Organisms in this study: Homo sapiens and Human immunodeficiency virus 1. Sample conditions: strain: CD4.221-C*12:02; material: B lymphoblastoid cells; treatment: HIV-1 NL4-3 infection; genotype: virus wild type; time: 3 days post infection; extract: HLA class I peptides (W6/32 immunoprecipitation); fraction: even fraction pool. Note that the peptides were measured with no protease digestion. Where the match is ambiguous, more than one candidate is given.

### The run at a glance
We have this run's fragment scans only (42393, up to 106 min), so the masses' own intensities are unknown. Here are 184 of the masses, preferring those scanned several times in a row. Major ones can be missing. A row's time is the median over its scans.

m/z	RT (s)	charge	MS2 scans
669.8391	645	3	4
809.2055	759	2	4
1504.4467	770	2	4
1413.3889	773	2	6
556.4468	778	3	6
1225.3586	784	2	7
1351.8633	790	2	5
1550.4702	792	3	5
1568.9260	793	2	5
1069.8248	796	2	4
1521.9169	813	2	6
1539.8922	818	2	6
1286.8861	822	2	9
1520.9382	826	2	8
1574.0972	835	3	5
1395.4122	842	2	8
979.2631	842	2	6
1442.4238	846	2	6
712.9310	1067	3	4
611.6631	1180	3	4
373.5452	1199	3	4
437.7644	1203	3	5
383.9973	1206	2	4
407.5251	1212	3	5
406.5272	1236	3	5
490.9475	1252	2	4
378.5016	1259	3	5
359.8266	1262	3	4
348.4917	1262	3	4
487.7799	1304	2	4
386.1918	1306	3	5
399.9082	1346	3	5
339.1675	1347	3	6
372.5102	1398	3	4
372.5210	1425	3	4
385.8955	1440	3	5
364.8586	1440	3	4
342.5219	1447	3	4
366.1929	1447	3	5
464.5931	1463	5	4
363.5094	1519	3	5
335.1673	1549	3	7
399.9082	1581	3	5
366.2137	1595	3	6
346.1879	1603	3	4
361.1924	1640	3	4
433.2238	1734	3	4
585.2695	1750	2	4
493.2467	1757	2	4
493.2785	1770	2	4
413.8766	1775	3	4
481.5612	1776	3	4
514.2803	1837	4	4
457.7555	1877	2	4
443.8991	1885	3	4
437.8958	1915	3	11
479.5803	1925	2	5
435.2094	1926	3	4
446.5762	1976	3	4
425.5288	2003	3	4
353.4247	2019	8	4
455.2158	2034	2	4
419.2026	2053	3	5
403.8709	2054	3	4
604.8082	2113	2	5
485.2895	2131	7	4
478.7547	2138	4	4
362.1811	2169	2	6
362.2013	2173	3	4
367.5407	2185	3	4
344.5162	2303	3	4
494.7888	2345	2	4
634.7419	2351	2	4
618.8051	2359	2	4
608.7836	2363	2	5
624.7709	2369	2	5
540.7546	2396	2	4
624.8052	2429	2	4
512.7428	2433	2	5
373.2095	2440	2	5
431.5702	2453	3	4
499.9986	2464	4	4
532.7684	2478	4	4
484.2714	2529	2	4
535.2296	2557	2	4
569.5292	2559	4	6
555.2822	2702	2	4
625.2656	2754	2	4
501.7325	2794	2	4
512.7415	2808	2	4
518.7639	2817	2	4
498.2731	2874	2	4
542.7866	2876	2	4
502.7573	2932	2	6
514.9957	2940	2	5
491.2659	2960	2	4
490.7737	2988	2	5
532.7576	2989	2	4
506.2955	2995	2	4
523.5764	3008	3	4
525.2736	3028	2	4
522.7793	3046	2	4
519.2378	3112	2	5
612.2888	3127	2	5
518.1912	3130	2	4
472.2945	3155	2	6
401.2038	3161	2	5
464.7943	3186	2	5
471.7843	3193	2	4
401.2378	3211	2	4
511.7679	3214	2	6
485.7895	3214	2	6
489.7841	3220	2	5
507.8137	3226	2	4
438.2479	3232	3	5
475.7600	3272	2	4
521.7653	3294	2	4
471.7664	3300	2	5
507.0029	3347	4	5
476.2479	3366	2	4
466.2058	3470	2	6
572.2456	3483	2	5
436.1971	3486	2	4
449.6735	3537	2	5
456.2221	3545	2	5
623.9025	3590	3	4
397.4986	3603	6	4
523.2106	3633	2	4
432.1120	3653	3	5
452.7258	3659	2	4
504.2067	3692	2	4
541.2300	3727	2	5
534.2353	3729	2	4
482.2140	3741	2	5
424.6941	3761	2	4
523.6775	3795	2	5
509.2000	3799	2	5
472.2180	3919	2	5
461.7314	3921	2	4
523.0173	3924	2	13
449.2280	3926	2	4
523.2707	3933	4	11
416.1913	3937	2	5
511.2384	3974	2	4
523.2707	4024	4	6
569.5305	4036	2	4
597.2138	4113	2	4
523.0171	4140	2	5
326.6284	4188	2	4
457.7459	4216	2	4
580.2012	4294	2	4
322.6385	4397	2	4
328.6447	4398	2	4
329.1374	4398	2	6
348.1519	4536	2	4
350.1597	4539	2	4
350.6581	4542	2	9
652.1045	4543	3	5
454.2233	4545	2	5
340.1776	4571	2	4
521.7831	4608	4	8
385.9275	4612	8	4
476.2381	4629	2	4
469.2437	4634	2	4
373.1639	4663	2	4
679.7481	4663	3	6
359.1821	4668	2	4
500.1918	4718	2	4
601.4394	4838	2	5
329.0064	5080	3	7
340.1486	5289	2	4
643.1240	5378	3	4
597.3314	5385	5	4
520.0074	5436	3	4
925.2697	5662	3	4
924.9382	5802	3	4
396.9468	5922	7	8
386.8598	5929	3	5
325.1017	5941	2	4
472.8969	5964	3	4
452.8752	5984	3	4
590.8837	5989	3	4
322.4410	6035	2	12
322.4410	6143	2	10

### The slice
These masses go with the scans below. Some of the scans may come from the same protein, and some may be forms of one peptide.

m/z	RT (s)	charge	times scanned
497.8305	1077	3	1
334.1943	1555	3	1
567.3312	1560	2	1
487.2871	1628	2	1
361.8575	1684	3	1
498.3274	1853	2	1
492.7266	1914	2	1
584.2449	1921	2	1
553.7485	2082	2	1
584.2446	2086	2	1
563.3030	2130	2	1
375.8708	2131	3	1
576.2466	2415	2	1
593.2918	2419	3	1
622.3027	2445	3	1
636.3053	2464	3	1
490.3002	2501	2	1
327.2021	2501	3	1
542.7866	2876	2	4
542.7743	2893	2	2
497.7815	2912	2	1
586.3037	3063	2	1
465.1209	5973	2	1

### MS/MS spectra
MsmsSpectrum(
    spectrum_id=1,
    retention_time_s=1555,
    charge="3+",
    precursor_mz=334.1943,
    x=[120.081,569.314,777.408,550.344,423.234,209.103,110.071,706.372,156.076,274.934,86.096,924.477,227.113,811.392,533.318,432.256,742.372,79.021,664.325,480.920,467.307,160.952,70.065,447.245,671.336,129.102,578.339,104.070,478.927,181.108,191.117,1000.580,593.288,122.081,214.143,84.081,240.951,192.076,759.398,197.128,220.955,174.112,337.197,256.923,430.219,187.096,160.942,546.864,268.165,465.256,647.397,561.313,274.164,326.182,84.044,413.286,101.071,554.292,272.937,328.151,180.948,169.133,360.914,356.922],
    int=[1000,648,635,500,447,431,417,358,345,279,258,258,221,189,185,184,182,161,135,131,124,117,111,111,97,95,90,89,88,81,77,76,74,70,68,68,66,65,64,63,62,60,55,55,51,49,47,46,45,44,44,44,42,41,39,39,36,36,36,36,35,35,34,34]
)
Match: HAKQLPVAH [very high]
What each peak is: imm(P) 70.07 | imm(Q-NH3) 84.04 | imm(K-NH3) 84.08 | imm(L/I) 86.10 | imm(Q) 101.07 | imm(H) 110.07 | y1 156.08 | a2 181.11 | b2 209.10 | y2 227.11 | int. PVA 268.17 | y3 326.18 | b3 337.20 | y4 423.23 | y8++ 432.26 | b4-H2O 447.25 | b4 465.26 | a5 550.34 | b5-NH3 561.31 | b5 578.34

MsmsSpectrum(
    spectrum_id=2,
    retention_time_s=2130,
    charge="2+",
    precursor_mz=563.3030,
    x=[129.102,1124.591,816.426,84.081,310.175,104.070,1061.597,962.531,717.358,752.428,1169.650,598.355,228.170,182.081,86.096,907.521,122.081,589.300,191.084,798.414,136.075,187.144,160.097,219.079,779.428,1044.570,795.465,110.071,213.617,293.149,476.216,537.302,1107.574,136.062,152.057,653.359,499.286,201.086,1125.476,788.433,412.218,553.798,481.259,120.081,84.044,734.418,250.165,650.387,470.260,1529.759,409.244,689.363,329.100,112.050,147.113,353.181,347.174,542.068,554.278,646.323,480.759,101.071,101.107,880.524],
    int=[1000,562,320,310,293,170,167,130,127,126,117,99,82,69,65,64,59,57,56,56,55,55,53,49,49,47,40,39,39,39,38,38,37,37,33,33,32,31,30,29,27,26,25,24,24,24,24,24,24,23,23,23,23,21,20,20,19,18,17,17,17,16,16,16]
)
Match: M(ox)AKEIGAVKY [very high]
What each peak is: imm(E-H2O) 84.04 | imm(K-NH3) 84.08 | imm(L/I) 86.10 | imm(K) 101.11 | imm(Y) 136.08 | y1 182.08 | a2 191.08 | b2 219.08 | y2-NH3 293.15 | y2 310.18 | b3 347.17 | y3 409.24 | b4-CH4SO 412.22 | b4 476.22 | y5 537.30 | b5 589.30 | b6 646.32 | y6 650.39 | b7-CH4SO 653.36 | a7 689.36 | b7 717.36 | b8-CH4SO 752.43 | y7 779.43 | a8 788.43 | b8-H2O 798.41 | b8 816.43 | b9-CH4SO 880.52 | y8 907.52

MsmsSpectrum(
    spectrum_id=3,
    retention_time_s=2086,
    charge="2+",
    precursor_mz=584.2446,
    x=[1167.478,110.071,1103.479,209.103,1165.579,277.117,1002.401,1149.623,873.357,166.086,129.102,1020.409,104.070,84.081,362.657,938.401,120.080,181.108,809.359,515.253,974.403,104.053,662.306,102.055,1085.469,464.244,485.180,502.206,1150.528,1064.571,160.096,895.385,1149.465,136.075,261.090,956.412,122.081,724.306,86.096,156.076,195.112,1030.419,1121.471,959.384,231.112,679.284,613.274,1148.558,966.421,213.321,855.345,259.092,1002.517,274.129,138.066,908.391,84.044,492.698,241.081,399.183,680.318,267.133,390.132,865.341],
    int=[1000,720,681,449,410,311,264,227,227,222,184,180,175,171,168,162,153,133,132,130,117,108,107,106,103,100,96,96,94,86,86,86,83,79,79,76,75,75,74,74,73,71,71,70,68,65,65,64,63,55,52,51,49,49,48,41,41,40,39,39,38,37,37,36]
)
Match: HAM(ox)EKMEEF [very high]
What each peak is: imm(E-H2O) 84.04 | imm(K-NH3) 84.08 | imm(E) 102.06 | imm(M) 104.05 | imm(H) 110.07 | imm(F) 120.08 | y1 166.09 | a2 181.11 | b2 209.10 | y2-H2O 277.12 | int. MEE 390.13 | b4 485.18 | b8-H2O++ 492.70 | b5 613.27 | b6-CH4SO 680.32 | b7-CH4SO 809.36 | b7-H2O 855.35 | b7 873.36 | y7-CH4SO 895.39 | b8-CH4SO 938.40 | y7 959.38 | y8-CH4SO 966.42 | a8 974.40 | b8 1002.40 | y8 1030.42 | prec 1167.48

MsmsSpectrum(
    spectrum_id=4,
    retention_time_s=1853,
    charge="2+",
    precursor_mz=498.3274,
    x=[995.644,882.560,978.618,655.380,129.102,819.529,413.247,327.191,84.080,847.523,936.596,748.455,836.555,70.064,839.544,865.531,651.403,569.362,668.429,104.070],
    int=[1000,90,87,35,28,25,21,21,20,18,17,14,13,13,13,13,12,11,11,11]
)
Match: RAKGRVPVL [high]
What each peak is: imm(P) 70.06 | imm(K-NH3) 84.08 | b5 569.36 | b6-NH3 651.40 | b6 668.43 | b7-NH3 748.46 | y8 839.54 | b8-NH3 847.52 | prec 995.64

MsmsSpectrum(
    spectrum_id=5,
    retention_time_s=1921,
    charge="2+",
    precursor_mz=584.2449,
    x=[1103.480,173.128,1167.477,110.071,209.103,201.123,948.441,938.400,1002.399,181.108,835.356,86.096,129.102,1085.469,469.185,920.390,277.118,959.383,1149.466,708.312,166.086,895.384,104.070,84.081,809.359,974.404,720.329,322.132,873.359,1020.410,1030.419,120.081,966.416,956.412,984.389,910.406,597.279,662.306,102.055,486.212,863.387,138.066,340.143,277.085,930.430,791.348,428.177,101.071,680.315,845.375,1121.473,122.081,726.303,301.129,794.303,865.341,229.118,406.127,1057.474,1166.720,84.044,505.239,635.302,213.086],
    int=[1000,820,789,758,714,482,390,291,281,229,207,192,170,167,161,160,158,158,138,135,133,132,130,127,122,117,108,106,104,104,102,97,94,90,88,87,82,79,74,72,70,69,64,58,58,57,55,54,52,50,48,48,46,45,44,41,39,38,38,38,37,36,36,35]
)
The same precursor as scan 3, but 3 min earlier. A modification may sit on another residue here, which would move the fragments between the two sites. The peaks in common include that scan's b2, b7, b8, y1, y7 and y8.
Match: HAMEKM(ox)EEF [very high]
What each peak is: imm(E-H2O) 84.04 | imm(K-NH3) 84.08 | imm(E) 102.06 | imm(H) 110.07 | imm(F) 120.08 | y1 166.09 | a2 181.11 | b2 209.10 | y2-H2O 277.12 | b3-H2O 322.13 | b3 340.14 | int. M(ox)EE 406.13 | b7-H2O++ 428.18 | b4 469.19 | b5 597.28 | y5-CH4SO 635.30 | b6-CH4SO 680.32 | b6-H2O 726.30 | b7-CH4SO 809.36 | b7 873.36 | y7-CH4SO 895.38 | b8-CH4SO 938.40 | y7 959.38 | y8-CH4SO 966.42 | a8 974.40 | b8-H2O 984.39 | b8 1002.40 | y8 1030.42 | prec 1167.48

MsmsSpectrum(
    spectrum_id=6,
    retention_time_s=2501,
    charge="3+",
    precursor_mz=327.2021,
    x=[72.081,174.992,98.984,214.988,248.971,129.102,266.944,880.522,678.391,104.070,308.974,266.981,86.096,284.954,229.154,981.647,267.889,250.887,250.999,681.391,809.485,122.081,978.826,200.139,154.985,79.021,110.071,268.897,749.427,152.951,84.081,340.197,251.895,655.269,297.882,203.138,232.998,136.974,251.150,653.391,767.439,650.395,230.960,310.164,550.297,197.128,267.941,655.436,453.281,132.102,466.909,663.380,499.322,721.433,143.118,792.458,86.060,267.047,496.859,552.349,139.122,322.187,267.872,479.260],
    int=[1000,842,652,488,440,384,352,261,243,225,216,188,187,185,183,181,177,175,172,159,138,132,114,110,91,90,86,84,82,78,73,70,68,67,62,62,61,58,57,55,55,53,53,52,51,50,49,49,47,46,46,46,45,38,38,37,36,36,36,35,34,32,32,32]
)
Match: VAKEVLHAL [very high]
What each peak is: imm(V) 72.08 | imm(K-NH3) 84.08 | imm(L/I) 86.10 | imm(H) 110.07 | y1 132.10 | a2 143.12 | y2 203.14 | y3-H2O 322.19 | y3 340.20 | y4 453.28 | int. EVLH 479.26 | y5 552.35 | y6-H2O 663.38 | y6 681.39 | y7-NH3 792.46 | y7 809.49 | y8 880.52

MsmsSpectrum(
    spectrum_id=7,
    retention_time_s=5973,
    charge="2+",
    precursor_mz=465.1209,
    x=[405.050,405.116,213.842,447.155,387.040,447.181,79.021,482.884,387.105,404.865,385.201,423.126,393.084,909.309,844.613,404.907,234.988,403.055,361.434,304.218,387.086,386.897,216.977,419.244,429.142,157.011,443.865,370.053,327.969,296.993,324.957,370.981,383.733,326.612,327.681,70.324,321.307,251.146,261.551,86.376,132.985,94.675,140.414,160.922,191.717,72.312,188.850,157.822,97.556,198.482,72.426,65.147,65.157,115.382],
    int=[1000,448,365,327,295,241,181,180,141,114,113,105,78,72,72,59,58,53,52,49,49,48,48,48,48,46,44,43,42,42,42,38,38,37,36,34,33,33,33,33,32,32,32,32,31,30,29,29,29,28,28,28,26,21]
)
Match: unassigned

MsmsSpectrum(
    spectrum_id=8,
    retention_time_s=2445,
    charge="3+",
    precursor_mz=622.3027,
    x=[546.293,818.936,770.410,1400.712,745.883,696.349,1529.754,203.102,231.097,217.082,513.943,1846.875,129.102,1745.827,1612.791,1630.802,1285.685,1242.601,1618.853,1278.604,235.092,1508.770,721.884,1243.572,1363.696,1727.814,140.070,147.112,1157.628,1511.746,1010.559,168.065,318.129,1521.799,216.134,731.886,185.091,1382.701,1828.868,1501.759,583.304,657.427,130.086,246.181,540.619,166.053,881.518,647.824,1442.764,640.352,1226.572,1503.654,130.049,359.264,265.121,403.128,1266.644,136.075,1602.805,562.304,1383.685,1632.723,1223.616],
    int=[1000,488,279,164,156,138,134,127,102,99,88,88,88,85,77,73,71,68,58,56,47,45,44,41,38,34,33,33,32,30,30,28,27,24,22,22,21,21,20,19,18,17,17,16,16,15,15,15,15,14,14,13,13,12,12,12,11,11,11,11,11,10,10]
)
Match: SKKSLLSHEFQDETDT [very high]
What each peak is: b2 216.13 | y2-H2O 217.08 | y2 235.09 | y3-H2O 318.13 | b6 657.43 | b8 881.52 | b9 1010.56 | b10 1157.63 | b11 1285.69 | b12-H2O 1382.70 | b12-NH3 1383.69 | b12 1400.71 | a13 1501.76 | y13-H2O 1503.65 | b13-H2O 1511.75 | b13 1529.75 | a14 1602.81 | b14-H2O 1612.79 | b14 1630.80 | y14-NH3 1632.72 | b15-H2O 1727.81 | b15 1745.83

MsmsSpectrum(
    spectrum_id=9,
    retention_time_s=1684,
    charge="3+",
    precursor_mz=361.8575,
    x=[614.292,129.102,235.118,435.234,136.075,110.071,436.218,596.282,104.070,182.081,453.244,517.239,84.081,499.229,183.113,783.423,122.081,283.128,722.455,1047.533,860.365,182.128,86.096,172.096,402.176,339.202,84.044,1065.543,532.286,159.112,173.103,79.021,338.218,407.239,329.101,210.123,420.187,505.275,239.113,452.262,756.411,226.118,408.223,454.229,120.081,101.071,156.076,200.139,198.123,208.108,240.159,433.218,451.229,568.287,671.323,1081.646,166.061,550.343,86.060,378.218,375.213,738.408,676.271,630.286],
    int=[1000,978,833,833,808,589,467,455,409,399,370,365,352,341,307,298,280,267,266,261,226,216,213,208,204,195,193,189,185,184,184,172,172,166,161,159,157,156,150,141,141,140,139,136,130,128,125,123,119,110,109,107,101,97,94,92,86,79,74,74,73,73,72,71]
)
Match: QVKNPPHTY [very high]
What each peak is: imm(Q-NH3) 84.04 | imm(K-NH3) 84.08 | a1 101.07 | imm(H) 110.07 | imm(Y) 136.08 | y1 182.08 | a2 200.14 | b2-H2O 210.12 | y2 283.13 | b3-H2O 338.22 | b3-NH3 339.20 | y3-H2O 402.18 | y3 420.19 | int. PPHT 433.22 | b4-H2O 452.26 | b4-NH3 453.24 | y4-H2O 499.23 | y4 517.24 | y5-H2O 596.28 | y5 614.29 | b7-H2O 783.42

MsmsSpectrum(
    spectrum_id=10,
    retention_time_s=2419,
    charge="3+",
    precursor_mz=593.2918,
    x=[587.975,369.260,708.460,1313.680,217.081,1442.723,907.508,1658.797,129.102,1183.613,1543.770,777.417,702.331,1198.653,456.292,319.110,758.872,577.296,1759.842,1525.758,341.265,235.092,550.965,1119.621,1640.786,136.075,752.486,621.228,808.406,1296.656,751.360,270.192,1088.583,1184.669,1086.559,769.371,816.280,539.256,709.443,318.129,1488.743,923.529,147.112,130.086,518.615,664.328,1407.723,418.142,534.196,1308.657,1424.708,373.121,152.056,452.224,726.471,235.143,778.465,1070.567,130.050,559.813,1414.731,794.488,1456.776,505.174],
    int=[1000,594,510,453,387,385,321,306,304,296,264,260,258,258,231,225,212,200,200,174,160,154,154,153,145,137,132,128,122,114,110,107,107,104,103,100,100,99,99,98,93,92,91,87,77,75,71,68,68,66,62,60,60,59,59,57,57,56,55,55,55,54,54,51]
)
Against scan 8, the neutral mass is about 87.03 Da lighter. Recurring here: that scan's y2. Shifted by that mass: scan 8's b8 to 794.49 (b7 here), b9 to 923.53 (b8 here), b11 to 1198.65 (b10 here), b12 to 1313.68 (b11 here), b13 to 1442.72 (b12 here).
Match: KKSLLSHEFQDETDT [very high]
What each peak is: b2++ 129.10 | y2-H2O 217.08 | y2 235.09 | y3-H2O 318.13 | b7 794.49 | b8 923.53 | b10 1198.65 | b11-NH3 1296.66 | b11 1313.68 | a12 1414.73 | b12-H2O 1424.71 | b12 1442.72 | b13-H2O 1525.76 | b13 1543.77 | b14-H2O 1640.79 | b14 1658.80

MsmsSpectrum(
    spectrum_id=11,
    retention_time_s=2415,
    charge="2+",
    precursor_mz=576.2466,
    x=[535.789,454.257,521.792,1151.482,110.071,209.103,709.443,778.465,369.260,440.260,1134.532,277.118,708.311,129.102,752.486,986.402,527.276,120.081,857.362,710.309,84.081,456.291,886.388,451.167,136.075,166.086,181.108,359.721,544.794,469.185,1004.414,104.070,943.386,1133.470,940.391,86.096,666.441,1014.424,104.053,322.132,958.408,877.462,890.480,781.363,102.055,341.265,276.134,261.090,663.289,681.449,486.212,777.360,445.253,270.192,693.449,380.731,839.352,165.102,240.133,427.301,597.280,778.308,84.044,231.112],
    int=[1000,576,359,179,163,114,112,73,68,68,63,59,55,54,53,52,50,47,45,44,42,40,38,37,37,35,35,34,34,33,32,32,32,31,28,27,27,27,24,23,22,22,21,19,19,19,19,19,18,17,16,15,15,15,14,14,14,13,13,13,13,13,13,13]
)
Relative to scan 3, the neutral mass is about 16.00 Da lighter. The peaks in common include scan 3's b2 and y1. Shifted by that mass: scan 3's b4 to 469.19, b5 to 597.28, b7 to 857.36, b8 to 986.40, y7 to 943.39.
Match: HAMEKMEEF [very high]
What each peak is: imm(E-H2O) 84.04 | imm(K-NH3) 84.08 | imm(E) 102.06 | imm(M) 104.05 | imm(H) 110.07 | imm(F) 120.08 | y1 166.09 | a2 181.11 | b2 209.10 | y2-H2O 277.12 | b3-H2O 322.13 | b4 469.19 | b5 597.28 | b6-H2O 710.31 | b7-H2O 839.35 | b7 857.36 | y7 943.39 | a8 958.41 | b8 986.40 | y8 1014.42 | prec 1151.48

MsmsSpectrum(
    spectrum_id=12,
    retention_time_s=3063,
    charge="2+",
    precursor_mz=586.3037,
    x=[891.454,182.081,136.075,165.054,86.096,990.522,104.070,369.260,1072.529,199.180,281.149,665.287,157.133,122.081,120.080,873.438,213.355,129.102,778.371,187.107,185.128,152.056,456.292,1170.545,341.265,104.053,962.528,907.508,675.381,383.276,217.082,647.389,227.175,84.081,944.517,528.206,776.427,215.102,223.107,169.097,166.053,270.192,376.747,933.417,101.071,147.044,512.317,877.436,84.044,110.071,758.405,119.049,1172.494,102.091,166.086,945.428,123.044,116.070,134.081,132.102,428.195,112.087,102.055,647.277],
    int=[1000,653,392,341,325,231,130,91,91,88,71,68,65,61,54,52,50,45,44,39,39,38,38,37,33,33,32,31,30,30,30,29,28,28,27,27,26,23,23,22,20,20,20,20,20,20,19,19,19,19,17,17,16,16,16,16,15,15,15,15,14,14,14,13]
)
Match: IIREYTDVY [very high]
What each peak is: imm(E-H2O) 84.04 | imm(L/I) 86.10 | imm(E) 102.06 | imm(R-NH3) 112.09 | imm(Y) 136.08 | y1 182.08 | int. DV-CO 187.11 | a2 199.18 | int. DV 215.10 | int. TD 217.08 | b2 227.18 | int. IR 270.19 | y2 281.15 | b3 383.28 | b4 512.32 | a5 647.39 | b5 675.38 | b6 776.43 | b7-H2O 873.44 | b7 891.45 | y7 945.43 | a8 962.53 | b8 990.52

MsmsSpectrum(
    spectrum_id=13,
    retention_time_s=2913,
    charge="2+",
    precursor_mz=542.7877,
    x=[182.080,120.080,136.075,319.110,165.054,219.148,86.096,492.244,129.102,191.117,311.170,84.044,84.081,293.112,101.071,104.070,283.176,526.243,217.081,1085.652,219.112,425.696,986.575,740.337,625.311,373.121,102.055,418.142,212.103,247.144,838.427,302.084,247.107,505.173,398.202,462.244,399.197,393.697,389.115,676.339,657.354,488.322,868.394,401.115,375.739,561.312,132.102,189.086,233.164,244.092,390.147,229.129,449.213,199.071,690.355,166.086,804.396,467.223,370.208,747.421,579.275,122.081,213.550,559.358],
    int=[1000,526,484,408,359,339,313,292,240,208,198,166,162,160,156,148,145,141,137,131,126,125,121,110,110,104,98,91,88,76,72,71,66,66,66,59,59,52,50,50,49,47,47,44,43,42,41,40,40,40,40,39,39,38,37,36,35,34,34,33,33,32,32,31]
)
Match: FVKLAQSEY [high]
What each peak is: imm(E-H2O) 84.04 | imm(K-NH3) 84.08 | imm(L/I) 86.10 | imm(Q) 101.07 | imm(E) 102.06 | imm(F) 120.08 | imm(Y) 136.08 | y1 182.08 | a2 219.15 | b2 247.14 | y2-H2O 293.11 | b4 488.32 | b5 559.36 | y7 838.43

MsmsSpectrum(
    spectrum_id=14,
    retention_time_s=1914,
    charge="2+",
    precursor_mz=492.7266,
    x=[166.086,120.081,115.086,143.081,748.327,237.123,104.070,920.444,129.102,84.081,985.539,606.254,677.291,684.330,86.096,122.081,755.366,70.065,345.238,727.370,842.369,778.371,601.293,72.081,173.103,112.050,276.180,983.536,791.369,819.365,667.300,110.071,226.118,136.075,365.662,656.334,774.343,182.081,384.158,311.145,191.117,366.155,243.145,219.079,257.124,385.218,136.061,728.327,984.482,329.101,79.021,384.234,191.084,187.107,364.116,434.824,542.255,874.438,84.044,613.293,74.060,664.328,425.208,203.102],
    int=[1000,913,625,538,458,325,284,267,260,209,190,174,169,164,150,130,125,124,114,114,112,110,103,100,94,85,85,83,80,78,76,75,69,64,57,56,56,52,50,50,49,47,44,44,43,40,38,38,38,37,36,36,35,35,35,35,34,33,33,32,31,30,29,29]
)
Match: AANKSEM(ox)AF [very high]
What each peak is: imm(E-H2O) 84.04 | imm(K-NH3) 84.08 | a2 115.09 | imm(F) 120.08 | b2 143.08 | y1 166.09 | int. M(ox)A-CO 191.08 | int. M(ox)A 219.08 | y2 237.12 | int. NK 243.15 | b3 257.12 | int. SEM(ox) 364.12 | b7-H2O++ 365.66 | b7-NH3++ 366.16 | y3 384.16 | b4 385.22 | b6 601.29 | y6-CH4SO 664.33 | b7-CH4SO 684.33 | y6 728.33 | b7 748.33 | b8-CH4SO 755.37 | y7-CH4SO 778.37 | a8 791.37 | b8 819.37 | y7 842.37

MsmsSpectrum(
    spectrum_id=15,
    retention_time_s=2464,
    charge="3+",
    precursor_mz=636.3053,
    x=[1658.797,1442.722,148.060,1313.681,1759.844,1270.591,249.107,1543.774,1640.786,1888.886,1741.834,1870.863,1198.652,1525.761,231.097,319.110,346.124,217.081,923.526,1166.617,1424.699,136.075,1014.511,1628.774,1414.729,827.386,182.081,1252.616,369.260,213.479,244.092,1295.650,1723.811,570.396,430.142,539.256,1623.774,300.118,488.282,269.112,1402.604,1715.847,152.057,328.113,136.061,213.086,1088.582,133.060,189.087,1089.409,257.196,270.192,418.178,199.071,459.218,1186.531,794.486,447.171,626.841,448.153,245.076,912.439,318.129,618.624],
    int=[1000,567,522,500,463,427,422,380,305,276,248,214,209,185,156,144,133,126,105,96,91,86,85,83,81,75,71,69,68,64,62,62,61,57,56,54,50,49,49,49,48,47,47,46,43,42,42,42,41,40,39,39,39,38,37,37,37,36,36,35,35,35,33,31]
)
Relative to scan 10, this peptide measures about 129.04 Da heavier. The peaks in common include that scan's b7, b8, b10, b11, b12, b13 and b14.
Match: KKSLLSHEFQDETDTE [very high]
What each peak is: y1 148.06 | int. TD-CO 189.09 | int. TD-H2O 199.07 | int. TD 217.08 | y2-H2O 231.10 | int. QD 244.09 | int. DE 245.08 | y2 249.11 | b2 257.20 | int. TDT-H2O 300.12 | int. TDT 318.13 | y3-H2O 346.12 | y4-H2O 447.17 | b5 570.40 | b7 794.49 | b8 923.53 | b10 1198.65 | b11 1313.68 | a12 1414.73 | b12 1442.72 | b13-H2O 1525.76 | b13 1543.77 | b14-H2O 1640.79 | b14 1658.80 | b15-H2O 1741.83 | b15 1759.84

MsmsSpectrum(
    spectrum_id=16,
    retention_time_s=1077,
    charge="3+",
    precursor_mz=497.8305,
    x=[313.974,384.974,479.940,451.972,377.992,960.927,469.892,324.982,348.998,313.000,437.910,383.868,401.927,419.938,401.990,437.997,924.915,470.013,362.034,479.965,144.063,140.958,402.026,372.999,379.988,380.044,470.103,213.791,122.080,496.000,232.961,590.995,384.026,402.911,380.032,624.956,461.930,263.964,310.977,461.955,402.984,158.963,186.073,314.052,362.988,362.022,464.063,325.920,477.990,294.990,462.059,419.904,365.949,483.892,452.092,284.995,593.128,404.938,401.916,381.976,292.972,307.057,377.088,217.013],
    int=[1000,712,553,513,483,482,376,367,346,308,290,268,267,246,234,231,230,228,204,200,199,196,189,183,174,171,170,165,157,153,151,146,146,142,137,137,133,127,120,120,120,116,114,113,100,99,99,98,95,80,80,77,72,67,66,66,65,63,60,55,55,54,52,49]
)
Match: no reliable match

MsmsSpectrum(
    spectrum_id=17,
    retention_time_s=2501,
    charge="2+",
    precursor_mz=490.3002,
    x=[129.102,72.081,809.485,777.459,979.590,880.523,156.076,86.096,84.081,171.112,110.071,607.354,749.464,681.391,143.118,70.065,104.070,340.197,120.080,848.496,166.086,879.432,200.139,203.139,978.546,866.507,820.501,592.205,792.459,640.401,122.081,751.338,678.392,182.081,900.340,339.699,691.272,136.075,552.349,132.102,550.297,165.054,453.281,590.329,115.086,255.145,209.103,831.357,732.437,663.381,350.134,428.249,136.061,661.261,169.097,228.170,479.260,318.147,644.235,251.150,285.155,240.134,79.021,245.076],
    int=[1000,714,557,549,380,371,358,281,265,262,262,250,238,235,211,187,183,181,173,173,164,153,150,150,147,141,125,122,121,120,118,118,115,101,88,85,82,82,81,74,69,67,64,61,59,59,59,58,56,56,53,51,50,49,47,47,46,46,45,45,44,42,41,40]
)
Same neutral mass as scan 6, in a different charge state and at about the same time. Shared peaks include that scan's y1, y2, y3, y4, y5, y6, y7 and y8.
Match: VAKEVLHAL [very high]
What each peak is: imm(V) 72.08 | imm(K-NH3) 84.08 | imm(L/I) 86.10 | imm(H) 110.07 | y1 132.10 | a2 143.12 | b2 171.11 | int. AK 200.14 | y2 203.14 | int. HA 209.10 | int. LH 251.15 | y3 340.20 | b4 428.25 | y4 453.28 | int. EVLH 479.26 | y5 552.35 | b6 640.40 | y6-H2O 663.38 | y6 681.39 | a7 749.46 | b7 777.46 | y7-NH3 792.46 | y7 809.49 | a8 820.50 | b8 848.50 | y8 880.52 | prec 979.59

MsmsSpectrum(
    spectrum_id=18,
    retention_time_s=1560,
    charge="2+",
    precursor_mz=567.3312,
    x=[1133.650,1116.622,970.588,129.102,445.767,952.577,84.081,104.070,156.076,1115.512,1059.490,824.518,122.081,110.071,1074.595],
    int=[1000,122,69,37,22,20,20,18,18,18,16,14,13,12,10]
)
Match: RARKLAQQY [high]
What each peak is: imm(K-NH3) 84.08 | b7 824.52 | b8 952.58 | prec 1133.65

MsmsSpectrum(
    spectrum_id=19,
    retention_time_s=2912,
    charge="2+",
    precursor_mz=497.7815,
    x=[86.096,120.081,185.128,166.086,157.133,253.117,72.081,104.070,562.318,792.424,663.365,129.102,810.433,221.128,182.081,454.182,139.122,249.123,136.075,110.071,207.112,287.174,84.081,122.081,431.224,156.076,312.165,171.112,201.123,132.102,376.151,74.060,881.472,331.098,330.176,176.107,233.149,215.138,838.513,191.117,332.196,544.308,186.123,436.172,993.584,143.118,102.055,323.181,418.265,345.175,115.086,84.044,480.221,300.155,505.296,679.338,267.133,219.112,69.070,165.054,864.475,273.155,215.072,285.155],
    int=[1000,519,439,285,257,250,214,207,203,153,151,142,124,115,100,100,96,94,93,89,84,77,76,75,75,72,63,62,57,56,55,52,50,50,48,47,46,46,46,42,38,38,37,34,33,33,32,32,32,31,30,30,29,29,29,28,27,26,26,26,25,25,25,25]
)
Match: IAFTGSGKTL [very high]
What each peak is: imm(T) 74.06 | imm(K-NH3) 84.08 | imm(L/I) 86.10 | imm(F) 120.08 | y1 132.10 | a2 157.13 | b2 185.13 | int. GK 186.12 | int. AF-CO 191.12 | y2-H2O 215.14 | int. AF 219.11 | int. FT-CO 221.13 | y2 233.15 | int. FT 249.12 | int. SGK 273.16 | y7-H2O++ 323.18 | int. GSGK 330.18 | b3 332.20 | y4 418.27 | y5 505.30 | y6-H2O 544.31 | y6 562.32 | y7 663.37 | y8-H2O 792.42 | y8 810.43 | y9 881.47

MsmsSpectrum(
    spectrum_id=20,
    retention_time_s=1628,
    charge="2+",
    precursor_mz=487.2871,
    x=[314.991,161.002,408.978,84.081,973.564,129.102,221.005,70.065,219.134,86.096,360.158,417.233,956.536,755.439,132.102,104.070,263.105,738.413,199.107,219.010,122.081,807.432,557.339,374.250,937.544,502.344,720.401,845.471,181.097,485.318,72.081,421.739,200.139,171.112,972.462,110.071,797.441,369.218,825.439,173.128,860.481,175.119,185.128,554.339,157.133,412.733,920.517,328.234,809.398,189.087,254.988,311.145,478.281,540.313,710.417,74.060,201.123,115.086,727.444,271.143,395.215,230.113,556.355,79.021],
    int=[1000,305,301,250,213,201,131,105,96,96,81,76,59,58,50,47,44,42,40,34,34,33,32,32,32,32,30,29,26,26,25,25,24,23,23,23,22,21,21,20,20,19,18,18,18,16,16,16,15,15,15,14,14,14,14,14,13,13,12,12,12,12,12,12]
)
Match: KAKTQPTSL [very high]
What each peak is: imm(P) 70.07 | imm(T) 74.06 | imm(K-NH3) 84.08 | imm(L/I) 86.10 | y1 132.10 | b2 200.14 | y2-H2O 201.12 | y2 219.13 | b3 328.23 | b7-H2O++ 369.22 | b8-H2O++ 412.73 | y4 417.23 | b8++ 421.74 | prec-H2O++ 478.28 | b5-NH3 540.31 | b5 557.34 | a7 727.44 | b7-NH3 738.41 | b7 755.44 | b8-NH3 825.44 | y8 845.47 | prec 973.56

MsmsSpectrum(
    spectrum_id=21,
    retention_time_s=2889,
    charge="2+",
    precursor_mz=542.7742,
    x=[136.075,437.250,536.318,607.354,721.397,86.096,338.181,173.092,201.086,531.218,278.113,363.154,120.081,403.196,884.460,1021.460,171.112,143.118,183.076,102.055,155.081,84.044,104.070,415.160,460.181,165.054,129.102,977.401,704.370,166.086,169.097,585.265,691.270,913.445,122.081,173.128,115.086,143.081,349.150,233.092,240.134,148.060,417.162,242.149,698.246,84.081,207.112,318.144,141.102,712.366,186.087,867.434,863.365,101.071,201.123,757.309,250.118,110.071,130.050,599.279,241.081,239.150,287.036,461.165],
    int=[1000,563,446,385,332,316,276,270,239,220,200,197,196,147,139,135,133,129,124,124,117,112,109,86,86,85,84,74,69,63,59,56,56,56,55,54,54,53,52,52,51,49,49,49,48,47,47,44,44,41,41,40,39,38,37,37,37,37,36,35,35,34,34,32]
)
Match: EAYNAVVRY [very high]
What each peak is: imm(E-H2O) 84.04 | a1 102.06 | imm(Y) 136.08 | int. AV-CO 143.12 | int. AV 171.11 | a2 173.09 | b2-H2O 183.08 | int. NA 186.09 | b2 201.09 | int. YN-CO 250.12 | int. YN 278.11 | y2 338.18 | int. AYN 349.15 | y3 437.25 | b4-H2O 460.18 | b4-NH3 461.17 | b5-H2O 531.22 | y4 536.32 | y5 607.35 | y6-NH3 704.37 | y6 721.40 | y7-NH3 867.43 | y7 884.46

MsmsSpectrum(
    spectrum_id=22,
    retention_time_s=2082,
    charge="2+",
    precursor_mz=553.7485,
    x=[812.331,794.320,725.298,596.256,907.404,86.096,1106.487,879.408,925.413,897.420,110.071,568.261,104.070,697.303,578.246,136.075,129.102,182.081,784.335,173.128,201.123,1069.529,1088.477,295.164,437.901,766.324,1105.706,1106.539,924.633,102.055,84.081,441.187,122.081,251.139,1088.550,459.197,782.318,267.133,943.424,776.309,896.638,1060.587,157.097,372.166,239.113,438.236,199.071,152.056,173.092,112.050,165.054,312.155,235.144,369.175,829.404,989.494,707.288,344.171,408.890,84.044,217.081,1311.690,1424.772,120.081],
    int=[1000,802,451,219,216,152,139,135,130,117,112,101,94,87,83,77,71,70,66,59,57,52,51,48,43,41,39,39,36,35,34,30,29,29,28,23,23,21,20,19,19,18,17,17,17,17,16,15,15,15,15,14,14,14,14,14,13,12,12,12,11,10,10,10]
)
Match: unassigned

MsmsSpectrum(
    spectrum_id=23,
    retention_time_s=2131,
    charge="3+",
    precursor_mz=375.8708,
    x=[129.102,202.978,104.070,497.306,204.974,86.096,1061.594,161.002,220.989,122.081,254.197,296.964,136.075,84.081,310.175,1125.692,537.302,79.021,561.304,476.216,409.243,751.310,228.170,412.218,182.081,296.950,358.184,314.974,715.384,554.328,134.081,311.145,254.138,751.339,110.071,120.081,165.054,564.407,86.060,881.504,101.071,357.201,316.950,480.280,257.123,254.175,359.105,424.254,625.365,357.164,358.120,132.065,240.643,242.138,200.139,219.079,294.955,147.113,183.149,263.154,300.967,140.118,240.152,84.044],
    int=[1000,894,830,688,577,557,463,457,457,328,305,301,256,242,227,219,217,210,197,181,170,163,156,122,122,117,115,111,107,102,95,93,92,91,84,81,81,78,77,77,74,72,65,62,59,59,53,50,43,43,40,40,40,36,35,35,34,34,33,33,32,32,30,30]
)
Same neutral mass as scan 2, in a different charge state and at about the same time. The peaks in common include scan 2's b2, b4, y1, y2, y3 and y5.
Match: M(ox)AKEIGAVKY [very high]
What each peak is: imm(E-H2O) 84.04 | imm(K-NH3) 84.08 | imm(L/I) 86.10 | imm(Y) 136.08 | y1 182.08 | b2 219.08 | y4++ 240.64 | y2 310.18 | y3 409.24 | b4-CH4SO 412.22 | b4 476.22 | y4 480.28 | y5 537.30

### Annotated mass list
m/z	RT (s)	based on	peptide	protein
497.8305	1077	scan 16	unlabelled	-
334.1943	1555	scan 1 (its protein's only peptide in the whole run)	HAKQLPVAH	SUGP1 (rests on one peptide)
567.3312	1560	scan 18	RARKLAQQY	PSMA2
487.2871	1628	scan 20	KAKTQPTSL	MAP4
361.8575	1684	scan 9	QVKNPPHTY	FMNL3 (or a close relative)
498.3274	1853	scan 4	RAKGRVPVL	MTMR1
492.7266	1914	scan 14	AANKSEM(ox)AF	MAGED1
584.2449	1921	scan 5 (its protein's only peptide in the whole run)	HAMEKM(ox)EEF	ADIPOR1 (or a close relative) (rests on one peptide)
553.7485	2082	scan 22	unlabelled	-
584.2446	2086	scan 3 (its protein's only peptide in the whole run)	HAM(ox)EKMEEF	ADIPOR1 (or a close relative) (rests on one peptide)
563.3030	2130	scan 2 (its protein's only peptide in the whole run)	M(ox)AKEIGAVKY	RAC1 (rests on one peptide)
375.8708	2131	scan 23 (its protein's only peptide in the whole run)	M(ox)AKEIGAVKY	RAC1 (rests on one peptide)
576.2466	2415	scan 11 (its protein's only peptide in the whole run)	HAMEKMEEF	ADIPOR1 (or a close relative) (rests on one peptide)
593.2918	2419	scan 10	KKSLLSHEFQDETDT	CPD
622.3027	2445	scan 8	SKKSLLSHEFQDETDT	CPD
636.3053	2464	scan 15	KKSLLSHEFQDETDTE	CPD
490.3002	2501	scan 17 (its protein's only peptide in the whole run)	VAKEVLHAL	MAIP1 (rests on one peptide)
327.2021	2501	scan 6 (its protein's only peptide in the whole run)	VAKEVLHAL	MAIP1 (rests on one peptide)
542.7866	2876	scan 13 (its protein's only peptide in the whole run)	FVKLAQSEY	EXOC7 (rests on one peptide)
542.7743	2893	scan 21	EAYNAVVRY	FMNL3
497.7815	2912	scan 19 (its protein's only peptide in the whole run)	IAFTGSGKTL	DDX41 (rests on one peptide)
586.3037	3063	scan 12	IIREYTDVY	MAGED1
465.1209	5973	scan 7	unlabelled	-

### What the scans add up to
- Scans 8, 10 and 15: 3 peptides of Carboxypeptidase D (CPD, O75976). These scans cover residues 1355-1371 of its 1380 residues.
- Scans 9 and 21: 2 peptides of Formin-like protein 3 (FMNL3, Q8IVF7). These scans cover residues 74-82 and 893-901 of its 1028 residues. 1 of the peptides could also come from a close relative.
- Scans 12 and 14: 2 peptides of Melanoma-associated antigen D1 (MAGED1, Q9Y5V3). These scans cover residues 138-146 and 501-509 of its 778 residues.